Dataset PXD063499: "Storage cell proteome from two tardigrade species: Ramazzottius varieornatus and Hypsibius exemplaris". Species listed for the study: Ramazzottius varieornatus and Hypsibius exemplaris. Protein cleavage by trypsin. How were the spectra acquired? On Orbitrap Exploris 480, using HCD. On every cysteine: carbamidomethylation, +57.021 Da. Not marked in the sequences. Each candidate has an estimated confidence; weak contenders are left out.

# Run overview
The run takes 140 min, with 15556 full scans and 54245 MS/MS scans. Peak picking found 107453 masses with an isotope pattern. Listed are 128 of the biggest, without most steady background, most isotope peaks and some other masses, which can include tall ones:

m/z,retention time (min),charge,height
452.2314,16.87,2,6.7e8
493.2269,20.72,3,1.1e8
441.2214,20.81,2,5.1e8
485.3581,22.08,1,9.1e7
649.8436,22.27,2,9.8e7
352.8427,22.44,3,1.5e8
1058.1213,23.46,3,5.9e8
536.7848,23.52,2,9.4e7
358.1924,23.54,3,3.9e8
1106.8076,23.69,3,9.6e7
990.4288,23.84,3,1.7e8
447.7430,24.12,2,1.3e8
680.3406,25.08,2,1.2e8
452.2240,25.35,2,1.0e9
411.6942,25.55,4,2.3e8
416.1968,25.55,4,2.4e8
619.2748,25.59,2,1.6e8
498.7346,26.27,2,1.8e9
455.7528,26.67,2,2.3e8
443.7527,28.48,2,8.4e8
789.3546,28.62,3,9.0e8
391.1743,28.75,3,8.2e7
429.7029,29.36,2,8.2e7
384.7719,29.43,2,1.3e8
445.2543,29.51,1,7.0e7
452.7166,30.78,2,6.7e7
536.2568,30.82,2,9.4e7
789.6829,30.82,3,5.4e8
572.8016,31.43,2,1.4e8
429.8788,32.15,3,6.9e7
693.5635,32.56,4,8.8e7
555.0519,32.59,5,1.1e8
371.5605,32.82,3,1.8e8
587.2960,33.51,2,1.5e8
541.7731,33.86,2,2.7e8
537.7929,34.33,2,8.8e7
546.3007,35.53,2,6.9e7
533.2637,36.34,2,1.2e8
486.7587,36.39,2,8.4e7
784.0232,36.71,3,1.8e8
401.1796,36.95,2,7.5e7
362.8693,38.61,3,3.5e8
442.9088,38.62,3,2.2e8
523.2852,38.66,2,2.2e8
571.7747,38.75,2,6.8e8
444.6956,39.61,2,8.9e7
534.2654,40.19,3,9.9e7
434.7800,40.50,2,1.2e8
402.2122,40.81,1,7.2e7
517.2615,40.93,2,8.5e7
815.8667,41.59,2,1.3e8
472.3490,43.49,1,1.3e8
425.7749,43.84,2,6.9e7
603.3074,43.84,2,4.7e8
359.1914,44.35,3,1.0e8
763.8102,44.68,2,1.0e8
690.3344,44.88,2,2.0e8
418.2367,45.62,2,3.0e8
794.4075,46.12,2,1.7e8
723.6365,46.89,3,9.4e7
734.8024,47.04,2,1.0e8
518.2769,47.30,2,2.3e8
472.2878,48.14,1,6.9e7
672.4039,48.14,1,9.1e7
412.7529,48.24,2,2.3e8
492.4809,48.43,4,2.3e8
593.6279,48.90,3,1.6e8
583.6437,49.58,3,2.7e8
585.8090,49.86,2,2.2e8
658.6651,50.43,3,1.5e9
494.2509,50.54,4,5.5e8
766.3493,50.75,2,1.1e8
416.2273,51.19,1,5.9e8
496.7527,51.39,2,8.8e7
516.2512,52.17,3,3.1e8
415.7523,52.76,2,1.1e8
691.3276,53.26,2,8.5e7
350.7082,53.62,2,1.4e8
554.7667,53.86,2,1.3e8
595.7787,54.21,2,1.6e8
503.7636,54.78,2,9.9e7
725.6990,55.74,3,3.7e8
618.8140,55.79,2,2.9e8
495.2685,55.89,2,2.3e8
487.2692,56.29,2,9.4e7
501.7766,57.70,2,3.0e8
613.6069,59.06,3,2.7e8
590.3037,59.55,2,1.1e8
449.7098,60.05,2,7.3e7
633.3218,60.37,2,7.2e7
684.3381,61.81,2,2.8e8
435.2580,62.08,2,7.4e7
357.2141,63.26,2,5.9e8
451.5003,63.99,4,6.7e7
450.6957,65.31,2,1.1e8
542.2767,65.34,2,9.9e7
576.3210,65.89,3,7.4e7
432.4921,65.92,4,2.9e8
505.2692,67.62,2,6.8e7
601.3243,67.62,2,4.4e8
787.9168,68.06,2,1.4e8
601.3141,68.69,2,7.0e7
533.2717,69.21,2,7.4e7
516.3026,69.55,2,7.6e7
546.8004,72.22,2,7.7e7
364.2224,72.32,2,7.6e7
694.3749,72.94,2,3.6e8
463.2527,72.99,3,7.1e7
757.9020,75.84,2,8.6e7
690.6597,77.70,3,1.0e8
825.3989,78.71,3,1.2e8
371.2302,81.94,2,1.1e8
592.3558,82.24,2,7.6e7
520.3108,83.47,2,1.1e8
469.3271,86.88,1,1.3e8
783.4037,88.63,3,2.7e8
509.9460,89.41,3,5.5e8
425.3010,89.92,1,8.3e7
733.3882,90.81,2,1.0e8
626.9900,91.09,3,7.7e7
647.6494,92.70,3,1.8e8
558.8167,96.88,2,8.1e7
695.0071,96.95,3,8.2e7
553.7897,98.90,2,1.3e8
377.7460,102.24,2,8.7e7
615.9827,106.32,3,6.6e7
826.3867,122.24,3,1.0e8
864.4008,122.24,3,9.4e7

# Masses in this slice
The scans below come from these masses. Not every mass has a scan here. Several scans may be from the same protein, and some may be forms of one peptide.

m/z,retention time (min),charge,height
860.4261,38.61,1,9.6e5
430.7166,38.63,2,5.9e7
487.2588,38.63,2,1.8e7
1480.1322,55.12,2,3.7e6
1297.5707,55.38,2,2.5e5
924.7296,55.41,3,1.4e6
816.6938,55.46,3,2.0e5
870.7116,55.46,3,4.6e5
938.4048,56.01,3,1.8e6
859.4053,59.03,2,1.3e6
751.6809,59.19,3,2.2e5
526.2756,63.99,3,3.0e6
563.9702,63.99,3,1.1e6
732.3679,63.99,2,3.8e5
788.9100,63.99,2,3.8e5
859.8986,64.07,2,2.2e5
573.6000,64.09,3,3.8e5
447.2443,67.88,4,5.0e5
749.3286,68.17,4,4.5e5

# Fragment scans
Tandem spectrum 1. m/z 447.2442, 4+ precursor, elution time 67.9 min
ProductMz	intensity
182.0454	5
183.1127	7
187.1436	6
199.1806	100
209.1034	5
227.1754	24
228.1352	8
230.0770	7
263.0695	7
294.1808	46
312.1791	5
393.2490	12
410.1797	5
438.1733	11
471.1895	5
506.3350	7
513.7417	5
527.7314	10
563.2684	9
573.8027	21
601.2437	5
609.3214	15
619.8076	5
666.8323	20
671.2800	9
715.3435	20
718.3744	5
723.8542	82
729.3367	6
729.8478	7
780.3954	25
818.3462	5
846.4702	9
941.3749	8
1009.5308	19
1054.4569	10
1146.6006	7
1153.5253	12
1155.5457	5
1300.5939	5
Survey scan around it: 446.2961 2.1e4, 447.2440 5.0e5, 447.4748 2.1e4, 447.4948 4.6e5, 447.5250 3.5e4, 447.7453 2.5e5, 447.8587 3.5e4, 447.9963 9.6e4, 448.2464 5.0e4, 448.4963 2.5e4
Fragment ions: 294.18: y2 +FK; 393.25: y3 +V; 506.34: y4 +I; 718.37: y6 +N(-17.03)D; 846.47: y7 +K; 1009.53: y8 +Y; 1146.60: y9 +H; 573.80: y9^2; 609.32: y10^2 +A; 666.83: y11^2 +D; 723.85: y12^2 +N; 780.40: y13^2 +I; 227.18: b2 +II; 715.34: y12-NH3^2; 199.18: a2; 209.10: int(AH); 228.14: int(IN); 230.08: int(ND); 438.17: int(NDAH)
Match: IIINDAHYKN(-17.03)DIVFK 70%
Protein: Secretory-abundant heat soluble protein 2 (SAHS2, J7MAN2), if the peptide is right

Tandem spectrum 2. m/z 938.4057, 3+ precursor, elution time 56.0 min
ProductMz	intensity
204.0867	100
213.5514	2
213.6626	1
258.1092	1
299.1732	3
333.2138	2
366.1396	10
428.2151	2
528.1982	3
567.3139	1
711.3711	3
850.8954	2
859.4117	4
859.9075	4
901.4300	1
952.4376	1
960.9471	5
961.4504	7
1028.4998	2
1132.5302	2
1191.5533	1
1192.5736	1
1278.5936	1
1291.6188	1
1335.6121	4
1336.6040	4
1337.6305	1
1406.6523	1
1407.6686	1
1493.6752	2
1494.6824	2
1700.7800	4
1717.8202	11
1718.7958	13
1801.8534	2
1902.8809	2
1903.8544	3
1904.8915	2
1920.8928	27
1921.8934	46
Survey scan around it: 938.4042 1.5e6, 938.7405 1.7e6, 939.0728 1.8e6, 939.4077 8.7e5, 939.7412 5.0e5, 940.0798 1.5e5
Fragment ions: 333.21: y3 +SVK; 567.31: y5 +SF; 711.37: y7 +GS; 1132.53: y11; 299.17: b3 +LGQ; 428.22: b4 +E; 204.09: oxonium HexNAc; 366.14: oxonium HexHexNAc; 528.20: oxonium Hex2HexNAc; 859.41: Y0^2; 960.95: Y1^2; 1717.82: Y0; 1920.89: Y1; 258.11: int(QE); 859.91: Y0^2+i; 961.45: Y1^2+i; 1921.89: Y1+i
Match: LGQESAGSYN(+1095.40)GSSFSVK 90%
Protein: Secretory-abundant heat soluble protein 2 (SAHS2, J7MAN2)

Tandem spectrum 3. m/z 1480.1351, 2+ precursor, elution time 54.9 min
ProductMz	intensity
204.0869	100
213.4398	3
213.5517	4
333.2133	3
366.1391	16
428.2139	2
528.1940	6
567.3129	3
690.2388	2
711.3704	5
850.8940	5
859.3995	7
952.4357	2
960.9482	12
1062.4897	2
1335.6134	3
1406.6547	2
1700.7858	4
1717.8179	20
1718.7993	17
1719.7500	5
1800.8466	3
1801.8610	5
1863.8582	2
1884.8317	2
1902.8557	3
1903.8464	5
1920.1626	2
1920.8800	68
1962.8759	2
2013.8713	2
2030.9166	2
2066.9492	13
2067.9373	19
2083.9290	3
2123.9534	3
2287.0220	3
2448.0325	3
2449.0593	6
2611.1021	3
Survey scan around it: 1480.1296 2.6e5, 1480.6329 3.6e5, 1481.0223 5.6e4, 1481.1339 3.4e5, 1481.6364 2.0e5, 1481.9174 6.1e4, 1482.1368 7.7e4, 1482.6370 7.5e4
Fragment ions: 333.21: y3 +SVK; 567.31: y5 +SF; 711.37: y7 +GS; 428.21: b4; 204.09: oxonium HexNAc; 366.14: oxonium HexHexNAc; 528.19: oxonium Hex2HexNAc; 859.40: Y0^2; 960.95: Y1^2; 1062.49: Y2^2; 1717.82: Y0; 1920.88: Y1; 2066.95: Y1+Fuc; 2123.95: Y2; 2448.03: Y4; 2067.94: Y1+Fuc+i
Match: LGQESAGSYN(+1241.45)GSSFSVK 90%
Protein: Secretory-abundant heat soluble protein 2 (SAHS2, J7MAN2)

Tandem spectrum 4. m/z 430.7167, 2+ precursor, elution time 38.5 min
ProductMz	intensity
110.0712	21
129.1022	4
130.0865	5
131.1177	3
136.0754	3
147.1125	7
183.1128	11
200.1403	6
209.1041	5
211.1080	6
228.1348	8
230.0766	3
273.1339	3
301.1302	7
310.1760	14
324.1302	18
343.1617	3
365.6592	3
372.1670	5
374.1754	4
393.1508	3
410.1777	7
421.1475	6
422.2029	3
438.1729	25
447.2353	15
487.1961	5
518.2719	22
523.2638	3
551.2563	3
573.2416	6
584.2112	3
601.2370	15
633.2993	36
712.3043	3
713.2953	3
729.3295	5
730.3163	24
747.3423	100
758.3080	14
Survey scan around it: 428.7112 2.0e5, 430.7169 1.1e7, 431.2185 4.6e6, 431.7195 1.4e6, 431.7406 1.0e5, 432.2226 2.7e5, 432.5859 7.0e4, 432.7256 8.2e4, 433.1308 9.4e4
Fragment ions: 147.11: y1 +K; 310.18: y2 +Y; 447.24: y3 +H; 518.27: y4 +A; 633.30: y5 +D; 747.34: y6 +N; 374.18: y6^2; 228.13: b2 +IN; 343.16: b3 +D; 551.26: b5 +AH; 129.10: y1-H2O; 130.09: y1-NH3; 729.33: y6-H2O; 730.32: y6-NH3; 365.66: y6-NH3^2; 211.11: b2-NH3; 200.14: a2; 523.26: a5; 422.20: precursor-NH3^2; 209.10: int(AH); 230.08: int(ND); 273.13: int(HY-CO); 301.13: int(HY); 324.13: int(DAH); 372.17: int(AHY); 438.17: int(NDAH); 487.20: int(DAHY); 110.07: immonium H; 136.08: immonium Y
Match: INDAHYK 99%
Protein: Secretory-abundant heat soluble protein 2 (SAHS2, J7MAN2)

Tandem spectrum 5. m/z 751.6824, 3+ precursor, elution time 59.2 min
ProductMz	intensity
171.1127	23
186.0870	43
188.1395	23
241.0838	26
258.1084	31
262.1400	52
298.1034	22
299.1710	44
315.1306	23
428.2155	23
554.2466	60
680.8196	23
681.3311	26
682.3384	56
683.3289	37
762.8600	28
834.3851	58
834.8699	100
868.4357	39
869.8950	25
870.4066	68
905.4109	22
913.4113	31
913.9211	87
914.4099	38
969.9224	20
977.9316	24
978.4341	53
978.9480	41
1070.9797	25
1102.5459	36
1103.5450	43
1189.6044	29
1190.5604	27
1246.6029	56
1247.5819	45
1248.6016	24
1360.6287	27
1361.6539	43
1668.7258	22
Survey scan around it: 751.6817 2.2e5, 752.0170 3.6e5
Fragment ions: 262.14: y2 +DK; 554.25: y4 +YE; 682.34: y5 +K; 868.44: y7 +SV; 1102.55: y9 +SF; 1246.60: y11 +GS; 1360.63: y12 +N; 680.82: y12^2; 834.39: y15^2 +GSY; 869.90: y16^2 +A; 913.41: y17^2 +S; 977.93: y18^2 +E; 171.11: b2 +LG; 299.17: b3 +Q; 428.22: b4 +E; 315.13: int(GQE); 978.43: y18^2+i; 1103.55: y9+i
Match: LGQESAGSYNGSSFSVKYEDK 99%
Protein: Secretory-abundant heat soluble protein 2 (SAHS2, J7MAN2)

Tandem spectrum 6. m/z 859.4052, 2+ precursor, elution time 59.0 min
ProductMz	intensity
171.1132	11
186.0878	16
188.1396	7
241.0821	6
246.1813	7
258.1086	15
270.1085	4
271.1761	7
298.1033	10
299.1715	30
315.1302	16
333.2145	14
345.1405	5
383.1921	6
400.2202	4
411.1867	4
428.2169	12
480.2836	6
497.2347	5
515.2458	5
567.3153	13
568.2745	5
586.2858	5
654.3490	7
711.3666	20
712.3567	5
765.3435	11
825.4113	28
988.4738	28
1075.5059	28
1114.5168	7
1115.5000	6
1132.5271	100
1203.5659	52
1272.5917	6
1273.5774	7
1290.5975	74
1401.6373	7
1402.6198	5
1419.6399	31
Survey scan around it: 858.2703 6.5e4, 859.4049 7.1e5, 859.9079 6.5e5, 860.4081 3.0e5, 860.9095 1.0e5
Compared with scan 5, the neutral mass is about 535.23 Da lighter. Recurring here: that scan's b2, b3 and b4. Shifted by that mass: scan 5's y7 to 333.21 (y3 here), y9 to 567.32 (y5 here), y11 to 711.37 (y7 here), y12 to 825.41 (y8 here).
Fragment ions: 246.18: y2 +VK; 333.21: y3 +S; 480.28: y4 +F; 567.32: y5 +S; 654.35: y6 +S; 711.37: y7 +G; 825.41: y8 +N; 988.47: y9 +Y; 1075.51: y10 +S; 1132.53: y11 +G; 1203.57: y12 +A; 1290.60: y13 +S; 1419.64: y14 +E; 171.11: b2 +LG; 299.17: b3 +Q; 428.22: b4 +E; 515.25: b5 +S; 586.29: b6 +A; 1114.52: y11-H2O; 1115.50: y11-NH3; 1272.59: y13-H2O; 1273.58: y13-NH3; 1401.64: y14-H2O; 1402.62: y14-NH3; 765.34: y15-H2O^2; 411.19: b4-NH3; 497.23: b5-H2O; 568.27: b6-H2O; 271.18: a3; 400.22: a4; 186.09: int(GQ); 258.11: int(QE); 315.13: int(GQE); 345.14: int(QES)
Match: LGQESAGSYNGSSFSVK 99%
Protein: Secretory-abundant heat soluble protein 2 (SAHS2, J7MAN2)

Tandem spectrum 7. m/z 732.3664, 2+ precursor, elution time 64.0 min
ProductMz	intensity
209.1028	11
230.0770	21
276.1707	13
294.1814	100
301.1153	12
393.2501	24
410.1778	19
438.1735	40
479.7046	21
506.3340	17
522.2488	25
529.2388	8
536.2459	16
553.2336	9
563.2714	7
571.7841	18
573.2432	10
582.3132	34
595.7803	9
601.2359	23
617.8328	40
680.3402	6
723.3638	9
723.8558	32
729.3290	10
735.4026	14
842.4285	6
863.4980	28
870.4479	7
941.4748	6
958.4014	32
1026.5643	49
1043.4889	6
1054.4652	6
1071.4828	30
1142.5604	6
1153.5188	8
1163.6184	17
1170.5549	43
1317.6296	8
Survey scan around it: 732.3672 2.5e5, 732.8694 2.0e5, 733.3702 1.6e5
Fragment ions: 294.18: y2 +FK; 393.25: y3 +V; 506.33: y4 +I; 735.40: y6 +ND; 863.50: y7 +K; 1026.56: y8 +Y; 1163.62: y9 +H; 582.31: y9^2; 617.83: y10^2 +A; 230.08: b2 +ND; 301.12: b3 +A; 438.17: b4 +H; 601.24: b5 +Y; 729.33: b6 +K; 958.40: b8 +ND; 479.70: b8^2; 1071.48: b9 +I; 536.25: b9^2; 1170.55: b10 +V; 1317.63: b11 +F; 276.17: y2-H2O; 1054.47: b9-NH3; 1153.52: b10-NH3; 410.18: a4; 573.24: a5; 1043.49: a9; 1142.56: a10; 723.36: precursor-H2O^2; 723.86: precursor-NH3^2; 209.10: int(AH)
Match: NDAHYKNDIVFK 99%
Protein: Secretory-abundant heat soluble protein 2 (SAHS2, J7MAN2)

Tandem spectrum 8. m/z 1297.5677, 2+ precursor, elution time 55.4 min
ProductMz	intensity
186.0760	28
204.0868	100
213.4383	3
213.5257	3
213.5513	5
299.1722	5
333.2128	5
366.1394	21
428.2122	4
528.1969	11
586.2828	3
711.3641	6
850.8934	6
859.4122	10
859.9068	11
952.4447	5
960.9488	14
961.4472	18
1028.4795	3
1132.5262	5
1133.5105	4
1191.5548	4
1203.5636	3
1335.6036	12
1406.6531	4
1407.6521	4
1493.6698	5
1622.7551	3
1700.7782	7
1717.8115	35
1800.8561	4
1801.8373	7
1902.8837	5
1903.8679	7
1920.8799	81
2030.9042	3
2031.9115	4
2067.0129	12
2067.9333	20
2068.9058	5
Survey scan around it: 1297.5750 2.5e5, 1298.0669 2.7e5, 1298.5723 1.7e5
Fragment ions: 333.21: y3 +SVK; 711.36: y7; 1132.53: y11; 1203.56: y12 +A; 299.17: b3 +LGQ; 428.21: b4 +E; 586.28: b6 +SA; 186.08: oxonium HexNAc-H2O; 204.09: oxonium HexNAc; 366.14: oxonium HexHexNAc; 528.20: oxonium Hex2HexNAc; 859.41: Y0^2; 960.95: Y1^2; 1717.81: Y0; 1920.88: Y1; 859.91: Y0^2+i; 961.45: Y1^2+i
Match: LGQESAGSYNGSSFSVK carrying about 876 Da of N-glycan of unsettled composition 90%
Protein: Secretory-abundant heat soluble protein 2 (SAHS2, J7MAN2)

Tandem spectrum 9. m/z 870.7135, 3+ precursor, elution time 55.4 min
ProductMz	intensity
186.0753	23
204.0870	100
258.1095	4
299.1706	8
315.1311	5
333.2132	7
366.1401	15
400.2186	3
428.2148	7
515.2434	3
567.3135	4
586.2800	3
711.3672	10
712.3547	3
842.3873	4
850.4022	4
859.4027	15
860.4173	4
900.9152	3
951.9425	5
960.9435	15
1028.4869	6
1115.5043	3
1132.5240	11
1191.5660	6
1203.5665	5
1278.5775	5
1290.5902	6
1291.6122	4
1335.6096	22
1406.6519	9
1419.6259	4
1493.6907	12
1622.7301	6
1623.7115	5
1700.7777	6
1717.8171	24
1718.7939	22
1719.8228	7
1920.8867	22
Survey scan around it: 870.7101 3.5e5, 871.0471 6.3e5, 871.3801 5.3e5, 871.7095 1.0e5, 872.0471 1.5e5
Fragment ions: 333.21: y3 +SVK; 567.31: y5 +SF; 711.37: y7 +GS; 1132.52: y11; 1203.57: y12 +A; 1290.59: y13 +S; 1419.63: y14 +E; 299.17: b3 +LGQ; 428.21: b4 +E; 515.24: b5 +S; 586.28: b6 +A; 1115.50: y11-NH3; 400.22: a4; 186.08: oxonium HexNAc-H2O; 204.09: oxonium HexNAc; 366.14: oxonium HexHexNAc; 859.40: Y0^2; 960.94: Y1^2; 1717.82: Y0; 1920.89: Y1; 258.11: int(QE); 315.13: int(GQE)
Match: LGQESAGSYN(+892.32)GSSFSVK 90%
Protein: Secretory-abundant heat soluble protein 2 (SAHS2, J7MAN2)

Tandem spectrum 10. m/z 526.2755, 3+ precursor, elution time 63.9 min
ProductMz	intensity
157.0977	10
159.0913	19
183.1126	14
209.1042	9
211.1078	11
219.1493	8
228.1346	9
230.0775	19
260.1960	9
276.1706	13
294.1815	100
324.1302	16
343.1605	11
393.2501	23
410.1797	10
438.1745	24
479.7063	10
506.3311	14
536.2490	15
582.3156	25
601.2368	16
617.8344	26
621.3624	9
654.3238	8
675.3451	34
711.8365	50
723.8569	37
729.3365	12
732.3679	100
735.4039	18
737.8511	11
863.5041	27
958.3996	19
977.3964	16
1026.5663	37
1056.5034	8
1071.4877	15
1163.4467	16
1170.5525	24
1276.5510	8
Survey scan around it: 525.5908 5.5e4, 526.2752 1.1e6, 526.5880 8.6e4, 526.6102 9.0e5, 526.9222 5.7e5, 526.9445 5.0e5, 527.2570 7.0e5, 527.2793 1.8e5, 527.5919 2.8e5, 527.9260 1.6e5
Compared with scan 7, this peptide measures about 113.09 Da heavier. The two peak together, so the shorter may have broken off the longer in the ion source. Recurring here: that scan's y2, y3, y4, y6, y7, y8, y9^2 and y10^2. Moved by the same mass, divided by the ion's charge: that scan's b2 to 343.16 (b3 here), b8 to 1071.49 (b9 here), b8^2 to 536.25 (b9^2 here).
Fragment ions: 294.18: y2 +FK; 393.25: y3 +V; 506.33: y4 +I; 621.36: y5 +D; 735.40: y6 +N; 863.50: y7 +K; 1026.57: y8 +Y; 582.32: y9^2 +H; 617.83: y10^2 +A; 675.35: y11^2 +D; 732.37: y12^2 +N; 228.13: b2 +IN; 343.16: b3 +D; 1071.49: b9; 536.25: b9^2; 276.17: y2-H2O; 723.86: y12-NH3^2; 211.11: b2-NH3; 209.10: int(AH); 230.08: int(ND); 324.13: int(DAH); 438.17: int(NDAH)
Match: INDAHYKNDIVFK 99%
Protein: Secretory-abundant heat soluble protein 2 (SAHS2, J7MAN2)

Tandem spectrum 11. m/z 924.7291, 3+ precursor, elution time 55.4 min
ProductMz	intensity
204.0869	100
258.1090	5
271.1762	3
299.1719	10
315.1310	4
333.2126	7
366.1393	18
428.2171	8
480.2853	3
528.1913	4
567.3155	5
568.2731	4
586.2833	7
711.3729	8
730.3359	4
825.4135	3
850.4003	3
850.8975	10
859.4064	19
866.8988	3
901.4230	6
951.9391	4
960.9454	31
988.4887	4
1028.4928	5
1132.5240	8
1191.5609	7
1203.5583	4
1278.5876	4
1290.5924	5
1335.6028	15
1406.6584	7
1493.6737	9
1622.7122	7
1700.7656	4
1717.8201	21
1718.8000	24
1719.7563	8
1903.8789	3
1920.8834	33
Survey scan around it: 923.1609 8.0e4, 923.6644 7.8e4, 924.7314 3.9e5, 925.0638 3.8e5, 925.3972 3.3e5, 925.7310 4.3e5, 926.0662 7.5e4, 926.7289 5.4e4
Fragment ions: 333.21: y3 +SVK; 480.29: y4 +F; 567.32: y5 +S; 711.37: y7 +GS; 825.41: y8 +N; 988.49: y9 +Y; 1132.52: y11 +GS; 1203.56: y12 +A; 1290.59: y13 +S; 299.17: b3 +LGQ; 428.22: b4 +E; 586.28: b6 +SA; 730.34: b8 +GS; 568.27: b6-H2O; 271.18: a3; 204.09: oxonium HexNAc; 366.14: oxonium HexHexNAc; 528.19: oxonium Hex2HexNAc; 859.41: Y0^2; 960.95: Y1^2; 1717.82: Y0; 1920.88: Y1; 258.11: int(QE); 315.13: int(GQE)
Match: LGQESAGSYN(+1054.37)GSSFSVK 90%
Protein: Secretory-abundant heat soluble protein 2 (SAHS2, J7MAN2)

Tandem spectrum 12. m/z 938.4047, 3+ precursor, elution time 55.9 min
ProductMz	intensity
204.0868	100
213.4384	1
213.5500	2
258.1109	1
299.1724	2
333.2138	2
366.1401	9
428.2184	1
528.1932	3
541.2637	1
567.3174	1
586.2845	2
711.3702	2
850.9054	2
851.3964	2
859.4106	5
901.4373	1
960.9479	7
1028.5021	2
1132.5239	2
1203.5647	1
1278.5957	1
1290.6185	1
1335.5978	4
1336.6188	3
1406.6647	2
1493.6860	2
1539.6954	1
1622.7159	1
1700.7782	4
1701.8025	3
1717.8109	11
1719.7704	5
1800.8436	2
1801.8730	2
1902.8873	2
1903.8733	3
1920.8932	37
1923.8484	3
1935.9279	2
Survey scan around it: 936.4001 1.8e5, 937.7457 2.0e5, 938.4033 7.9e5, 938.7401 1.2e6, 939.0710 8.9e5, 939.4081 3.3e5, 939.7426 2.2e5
Fragment ions: 333.21: y3 +SVK; 567.32: y5 +SF; 711.37: y7 +GS; 1132.52: y11; 1203.56: y12 +A; 1290.62: y13 +S; 299.17: b3 +LGQ; 428.22: b4 +E; 586.28: b6 +SA; 204.09: oxonium HexNAc; 366.14: oxonium HexHexNAc; 528.19: oxonium Hex2HexNAc; 859.41: Y0^2; 960.95: Y1^2; 1717.81: Y0; 1920.89: Y1; 258.11: int(QE)
Match: LGQESAGSYN(+1095.40)GSSFSVK 90%
Protein: Secretory-abundant heat soluble protein 2 (SAHS2, J7MAN2)

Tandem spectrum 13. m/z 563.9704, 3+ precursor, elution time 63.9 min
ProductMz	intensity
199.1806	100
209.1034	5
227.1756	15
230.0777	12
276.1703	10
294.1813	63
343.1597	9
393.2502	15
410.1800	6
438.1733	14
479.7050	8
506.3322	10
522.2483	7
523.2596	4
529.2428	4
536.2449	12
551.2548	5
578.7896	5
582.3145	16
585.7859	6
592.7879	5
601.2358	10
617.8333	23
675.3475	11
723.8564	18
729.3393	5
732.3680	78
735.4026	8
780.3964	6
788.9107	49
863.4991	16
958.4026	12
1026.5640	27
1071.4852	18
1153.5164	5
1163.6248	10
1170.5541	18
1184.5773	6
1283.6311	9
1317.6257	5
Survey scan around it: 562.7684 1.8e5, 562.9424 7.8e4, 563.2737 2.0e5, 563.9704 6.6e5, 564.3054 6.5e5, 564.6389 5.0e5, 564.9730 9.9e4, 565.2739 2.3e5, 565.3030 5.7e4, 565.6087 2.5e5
Relative to scan 10, this peptide measures about 113.08 Da heavier. The two peak together, so the shorter may have broken off the longer in the ion source. Shared peaks include that scan's y4, y6, y7, y8, y9^2, y10^2, y11^2 and y12^2. Moved by the same mass, divided by the ion's charge: that scan's b9 to 1184.58 (b10 here), b9^2 to 592.79 (b10^2 here).
Fragment ions: 294.18: y2 +FK; 393.25: y3 +V; 506.33: y4 +I; 735.40: y6 +ND; 863.50: y7 +K; 1026.56: y8 +Y; 1163.62: y9 +H; 582.31: y9^2; 617.83: y10^2 +A; 675.35: y11^2 +D; 732.37: y12^2 +N; 788.91: y13^2 +I; 227.18: b2 +II; 1184.58: b10; 592.79: b10^2; 276.17: y2-H2O; 723.86: y12-NH3^2; 780.40: y13-NH3^2; 199.18: a2; 209.10: int(AH); 230.08: int(ND); 343.16: int(IND); 438.17: int(NDAH)
Match: IINDAHYKNDIVFK 99%
Protein: Secretory-abundant heat soluble protein 2 (SAHS2, J7MAN2)

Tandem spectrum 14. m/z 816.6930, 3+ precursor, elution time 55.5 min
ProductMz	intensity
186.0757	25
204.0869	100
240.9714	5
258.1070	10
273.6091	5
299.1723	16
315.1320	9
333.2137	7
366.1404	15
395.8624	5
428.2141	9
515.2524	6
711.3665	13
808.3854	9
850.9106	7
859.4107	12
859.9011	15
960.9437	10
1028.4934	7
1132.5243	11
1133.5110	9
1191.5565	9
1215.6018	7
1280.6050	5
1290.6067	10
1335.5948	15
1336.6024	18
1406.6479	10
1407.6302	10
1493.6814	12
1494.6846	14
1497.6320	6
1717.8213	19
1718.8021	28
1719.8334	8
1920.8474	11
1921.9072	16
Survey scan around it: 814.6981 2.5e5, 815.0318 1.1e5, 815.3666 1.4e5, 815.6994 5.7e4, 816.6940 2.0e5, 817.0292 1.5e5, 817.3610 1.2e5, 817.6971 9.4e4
Fragment ions: 333.21: y3 +SVK; 711.37: y7; 1132.52: y11; 1290.61: y13 +SA; 299.17: b3 +LGQ; 428.21: b4 +E; 515.25: b5 +S; 808.39: y8-NH3; 186.08: oxonium HexNAc-H2O; 204.09: oxonium HexNAc; 366.14: oxonium HexHexNAc; 859.41: Y0^2; 960.94: Y1^2; 1717.82: Y0; 258.11: int(QE); 315.13: int(GQE)
Match: LGQESAGSYN(+730.26)GSSFSVK 90%
Protein: Secretory-abundant heat soluble protein 2 (SAHS2, J7MAN2)

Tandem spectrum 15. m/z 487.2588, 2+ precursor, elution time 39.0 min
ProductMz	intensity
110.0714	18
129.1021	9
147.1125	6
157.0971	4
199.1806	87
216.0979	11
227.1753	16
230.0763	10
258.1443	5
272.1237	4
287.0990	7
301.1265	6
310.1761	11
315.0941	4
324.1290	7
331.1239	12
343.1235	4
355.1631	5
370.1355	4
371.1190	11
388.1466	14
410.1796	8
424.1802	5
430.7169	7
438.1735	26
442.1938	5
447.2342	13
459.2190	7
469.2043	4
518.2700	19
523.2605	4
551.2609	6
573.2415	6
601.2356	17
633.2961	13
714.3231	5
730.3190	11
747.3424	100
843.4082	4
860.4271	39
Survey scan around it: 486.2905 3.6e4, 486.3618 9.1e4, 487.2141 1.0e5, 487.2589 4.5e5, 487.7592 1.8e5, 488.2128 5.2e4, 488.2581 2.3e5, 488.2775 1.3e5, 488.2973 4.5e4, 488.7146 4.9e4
Relative to scan 4, the neutral mass is about 113.08 Da heavier. The two peak together, so the shorter may have broken off the longer in the ion source. Recurring here: that scan's y1, y2, y3, y4, y5 and y6. Shifted by that mass, divided by the ion's charge: that scan's y6^2 to 430.72 (y7^2 here).
Fragment ions: 147.11: y1 +K; 310.18: y2 +Y; 447.23: y3 +H; 518.27: y4 +A; 633.30: y5 +D; 747.34: y6 +N; 860.43: y7 +I; 430.72: y7^2; 227.18: b2 +II; 129.10: y1-H2O; 730.32: y6-NH3; 199.18: a2; 230.08: int(ND); 324.13: int(DAH); 438.17: int(NDAH); 110.07: immonium H
Match: IINDAHYK 99%
Protein: Secretory-abundant heat soluble protein 2 (SAHS2, J7MAN2)

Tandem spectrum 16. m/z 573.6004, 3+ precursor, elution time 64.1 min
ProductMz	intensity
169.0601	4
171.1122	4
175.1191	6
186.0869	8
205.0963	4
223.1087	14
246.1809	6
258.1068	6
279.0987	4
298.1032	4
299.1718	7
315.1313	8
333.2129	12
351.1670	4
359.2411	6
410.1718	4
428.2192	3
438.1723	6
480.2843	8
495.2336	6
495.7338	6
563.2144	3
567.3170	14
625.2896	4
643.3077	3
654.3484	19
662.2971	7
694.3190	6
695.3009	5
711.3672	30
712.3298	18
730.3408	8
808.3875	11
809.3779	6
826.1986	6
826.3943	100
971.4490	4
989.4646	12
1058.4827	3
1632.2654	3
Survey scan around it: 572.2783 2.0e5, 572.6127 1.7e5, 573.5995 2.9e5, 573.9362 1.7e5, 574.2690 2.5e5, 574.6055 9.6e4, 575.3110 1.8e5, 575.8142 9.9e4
Relative to scan 6, the neutral mass is about 0.98 Da heavier. Shared peaks include that scan's b3, b4, y2, y3, y4, y5, y6 and y7. Moved by the same mass: scan 6's y8 to 826.39, y9 to 989.46.
Fragment ions: 246.18: y2 +VK; 333.21: y3 +S; 480.28: y4 +F; 567.32: y5 +S; 654.35: y6 +S; 711.37: y7 +G; 826.39: y8 +N(+0.98); 989.46: y9 +Y; 495.23: y9^2; 171.11: b2 +LG; 299.17: b3 +Q; 428.22: b4 +E; 643.31: b7 +SAG; 730.34: b8 +S; 808.39: y8-H2O; 809.38: y8-NH3; 971.45: y9-H2O; 1058.48: y10-H2O; 625.29: b7-H2O; 712.33: b8-H2O; 186.09: int(GQ); 279.10: int(YN(+0.98)); 315.13: int(GQE); 495.73: y9^2+i
Match: LGQESAGSYN(+0.98)GSSFSVK 99%
Protein: Secretory-abundant heat soluble protein 2 (SAHS2, J7MAN2)

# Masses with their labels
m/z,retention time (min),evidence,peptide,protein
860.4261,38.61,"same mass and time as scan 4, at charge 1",INDAHYK,SAHS2
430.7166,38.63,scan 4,INDAHYK,SAHS2
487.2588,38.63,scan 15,IINDAHYK,SAHS2
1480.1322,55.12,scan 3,LGQESAGSYN(+1241.45)GSSFSVK,SAHS2
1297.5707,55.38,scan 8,"LGQESAGSYNGSSFSVK, glycosylated (about 876 Da of glycan, composition uncertain)",SAHS2
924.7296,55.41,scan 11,LGQESAGSYN(+1054.37)GSSFSVK,SAHS2
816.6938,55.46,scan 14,LGQESAGSYN(+730.26)GSSFSVK,SAHS2
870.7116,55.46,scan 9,LGQESAGSYN(+892.32)GSSFSVK,SAHS2
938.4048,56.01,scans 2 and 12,LGQESAGSYN(+1095.40)GSSFSVK,SAHS2
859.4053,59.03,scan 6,LGQESAGSYNGSSFSVK,SAHS2
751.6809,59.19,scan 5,LGQESAGSYNGSSFSVKYEDK,SAHS2
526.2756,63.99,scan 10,INDAHYKNDIVFK,SAHS2
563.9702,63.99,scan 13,IINDAHYKNDIVFK,SAHS2
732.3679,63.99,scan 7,NDAHYKNDIVFK,SAHS2
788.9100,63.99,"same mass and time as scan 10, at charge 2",INDAHYKNDIVFK,SAHS2
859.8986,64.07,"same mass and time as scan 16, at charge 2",LGQESAGSYN(+0.98)GSSFSVK,SAHS2
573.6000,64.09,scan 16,LGQESAGSYN(+0.98)GSSFSVK,SAHS2
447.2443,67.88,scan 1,IIINDAHYKN(-17.03)DIVFK (uncertain),"SAHS2, if the peptide is right"
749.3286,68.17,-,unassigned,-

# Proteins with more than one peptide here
- Scans 2, 3, 4, 5, 6, 7, 8, 9, 10, 11, 12, 13, 14, 15 and 16: 7 peptides of Secretory-abundant heat soluble protein 2 (SAHS2, J7MAN2). These scans cover residues 88-122 of its 174 residues. Scan 1 may belong here too.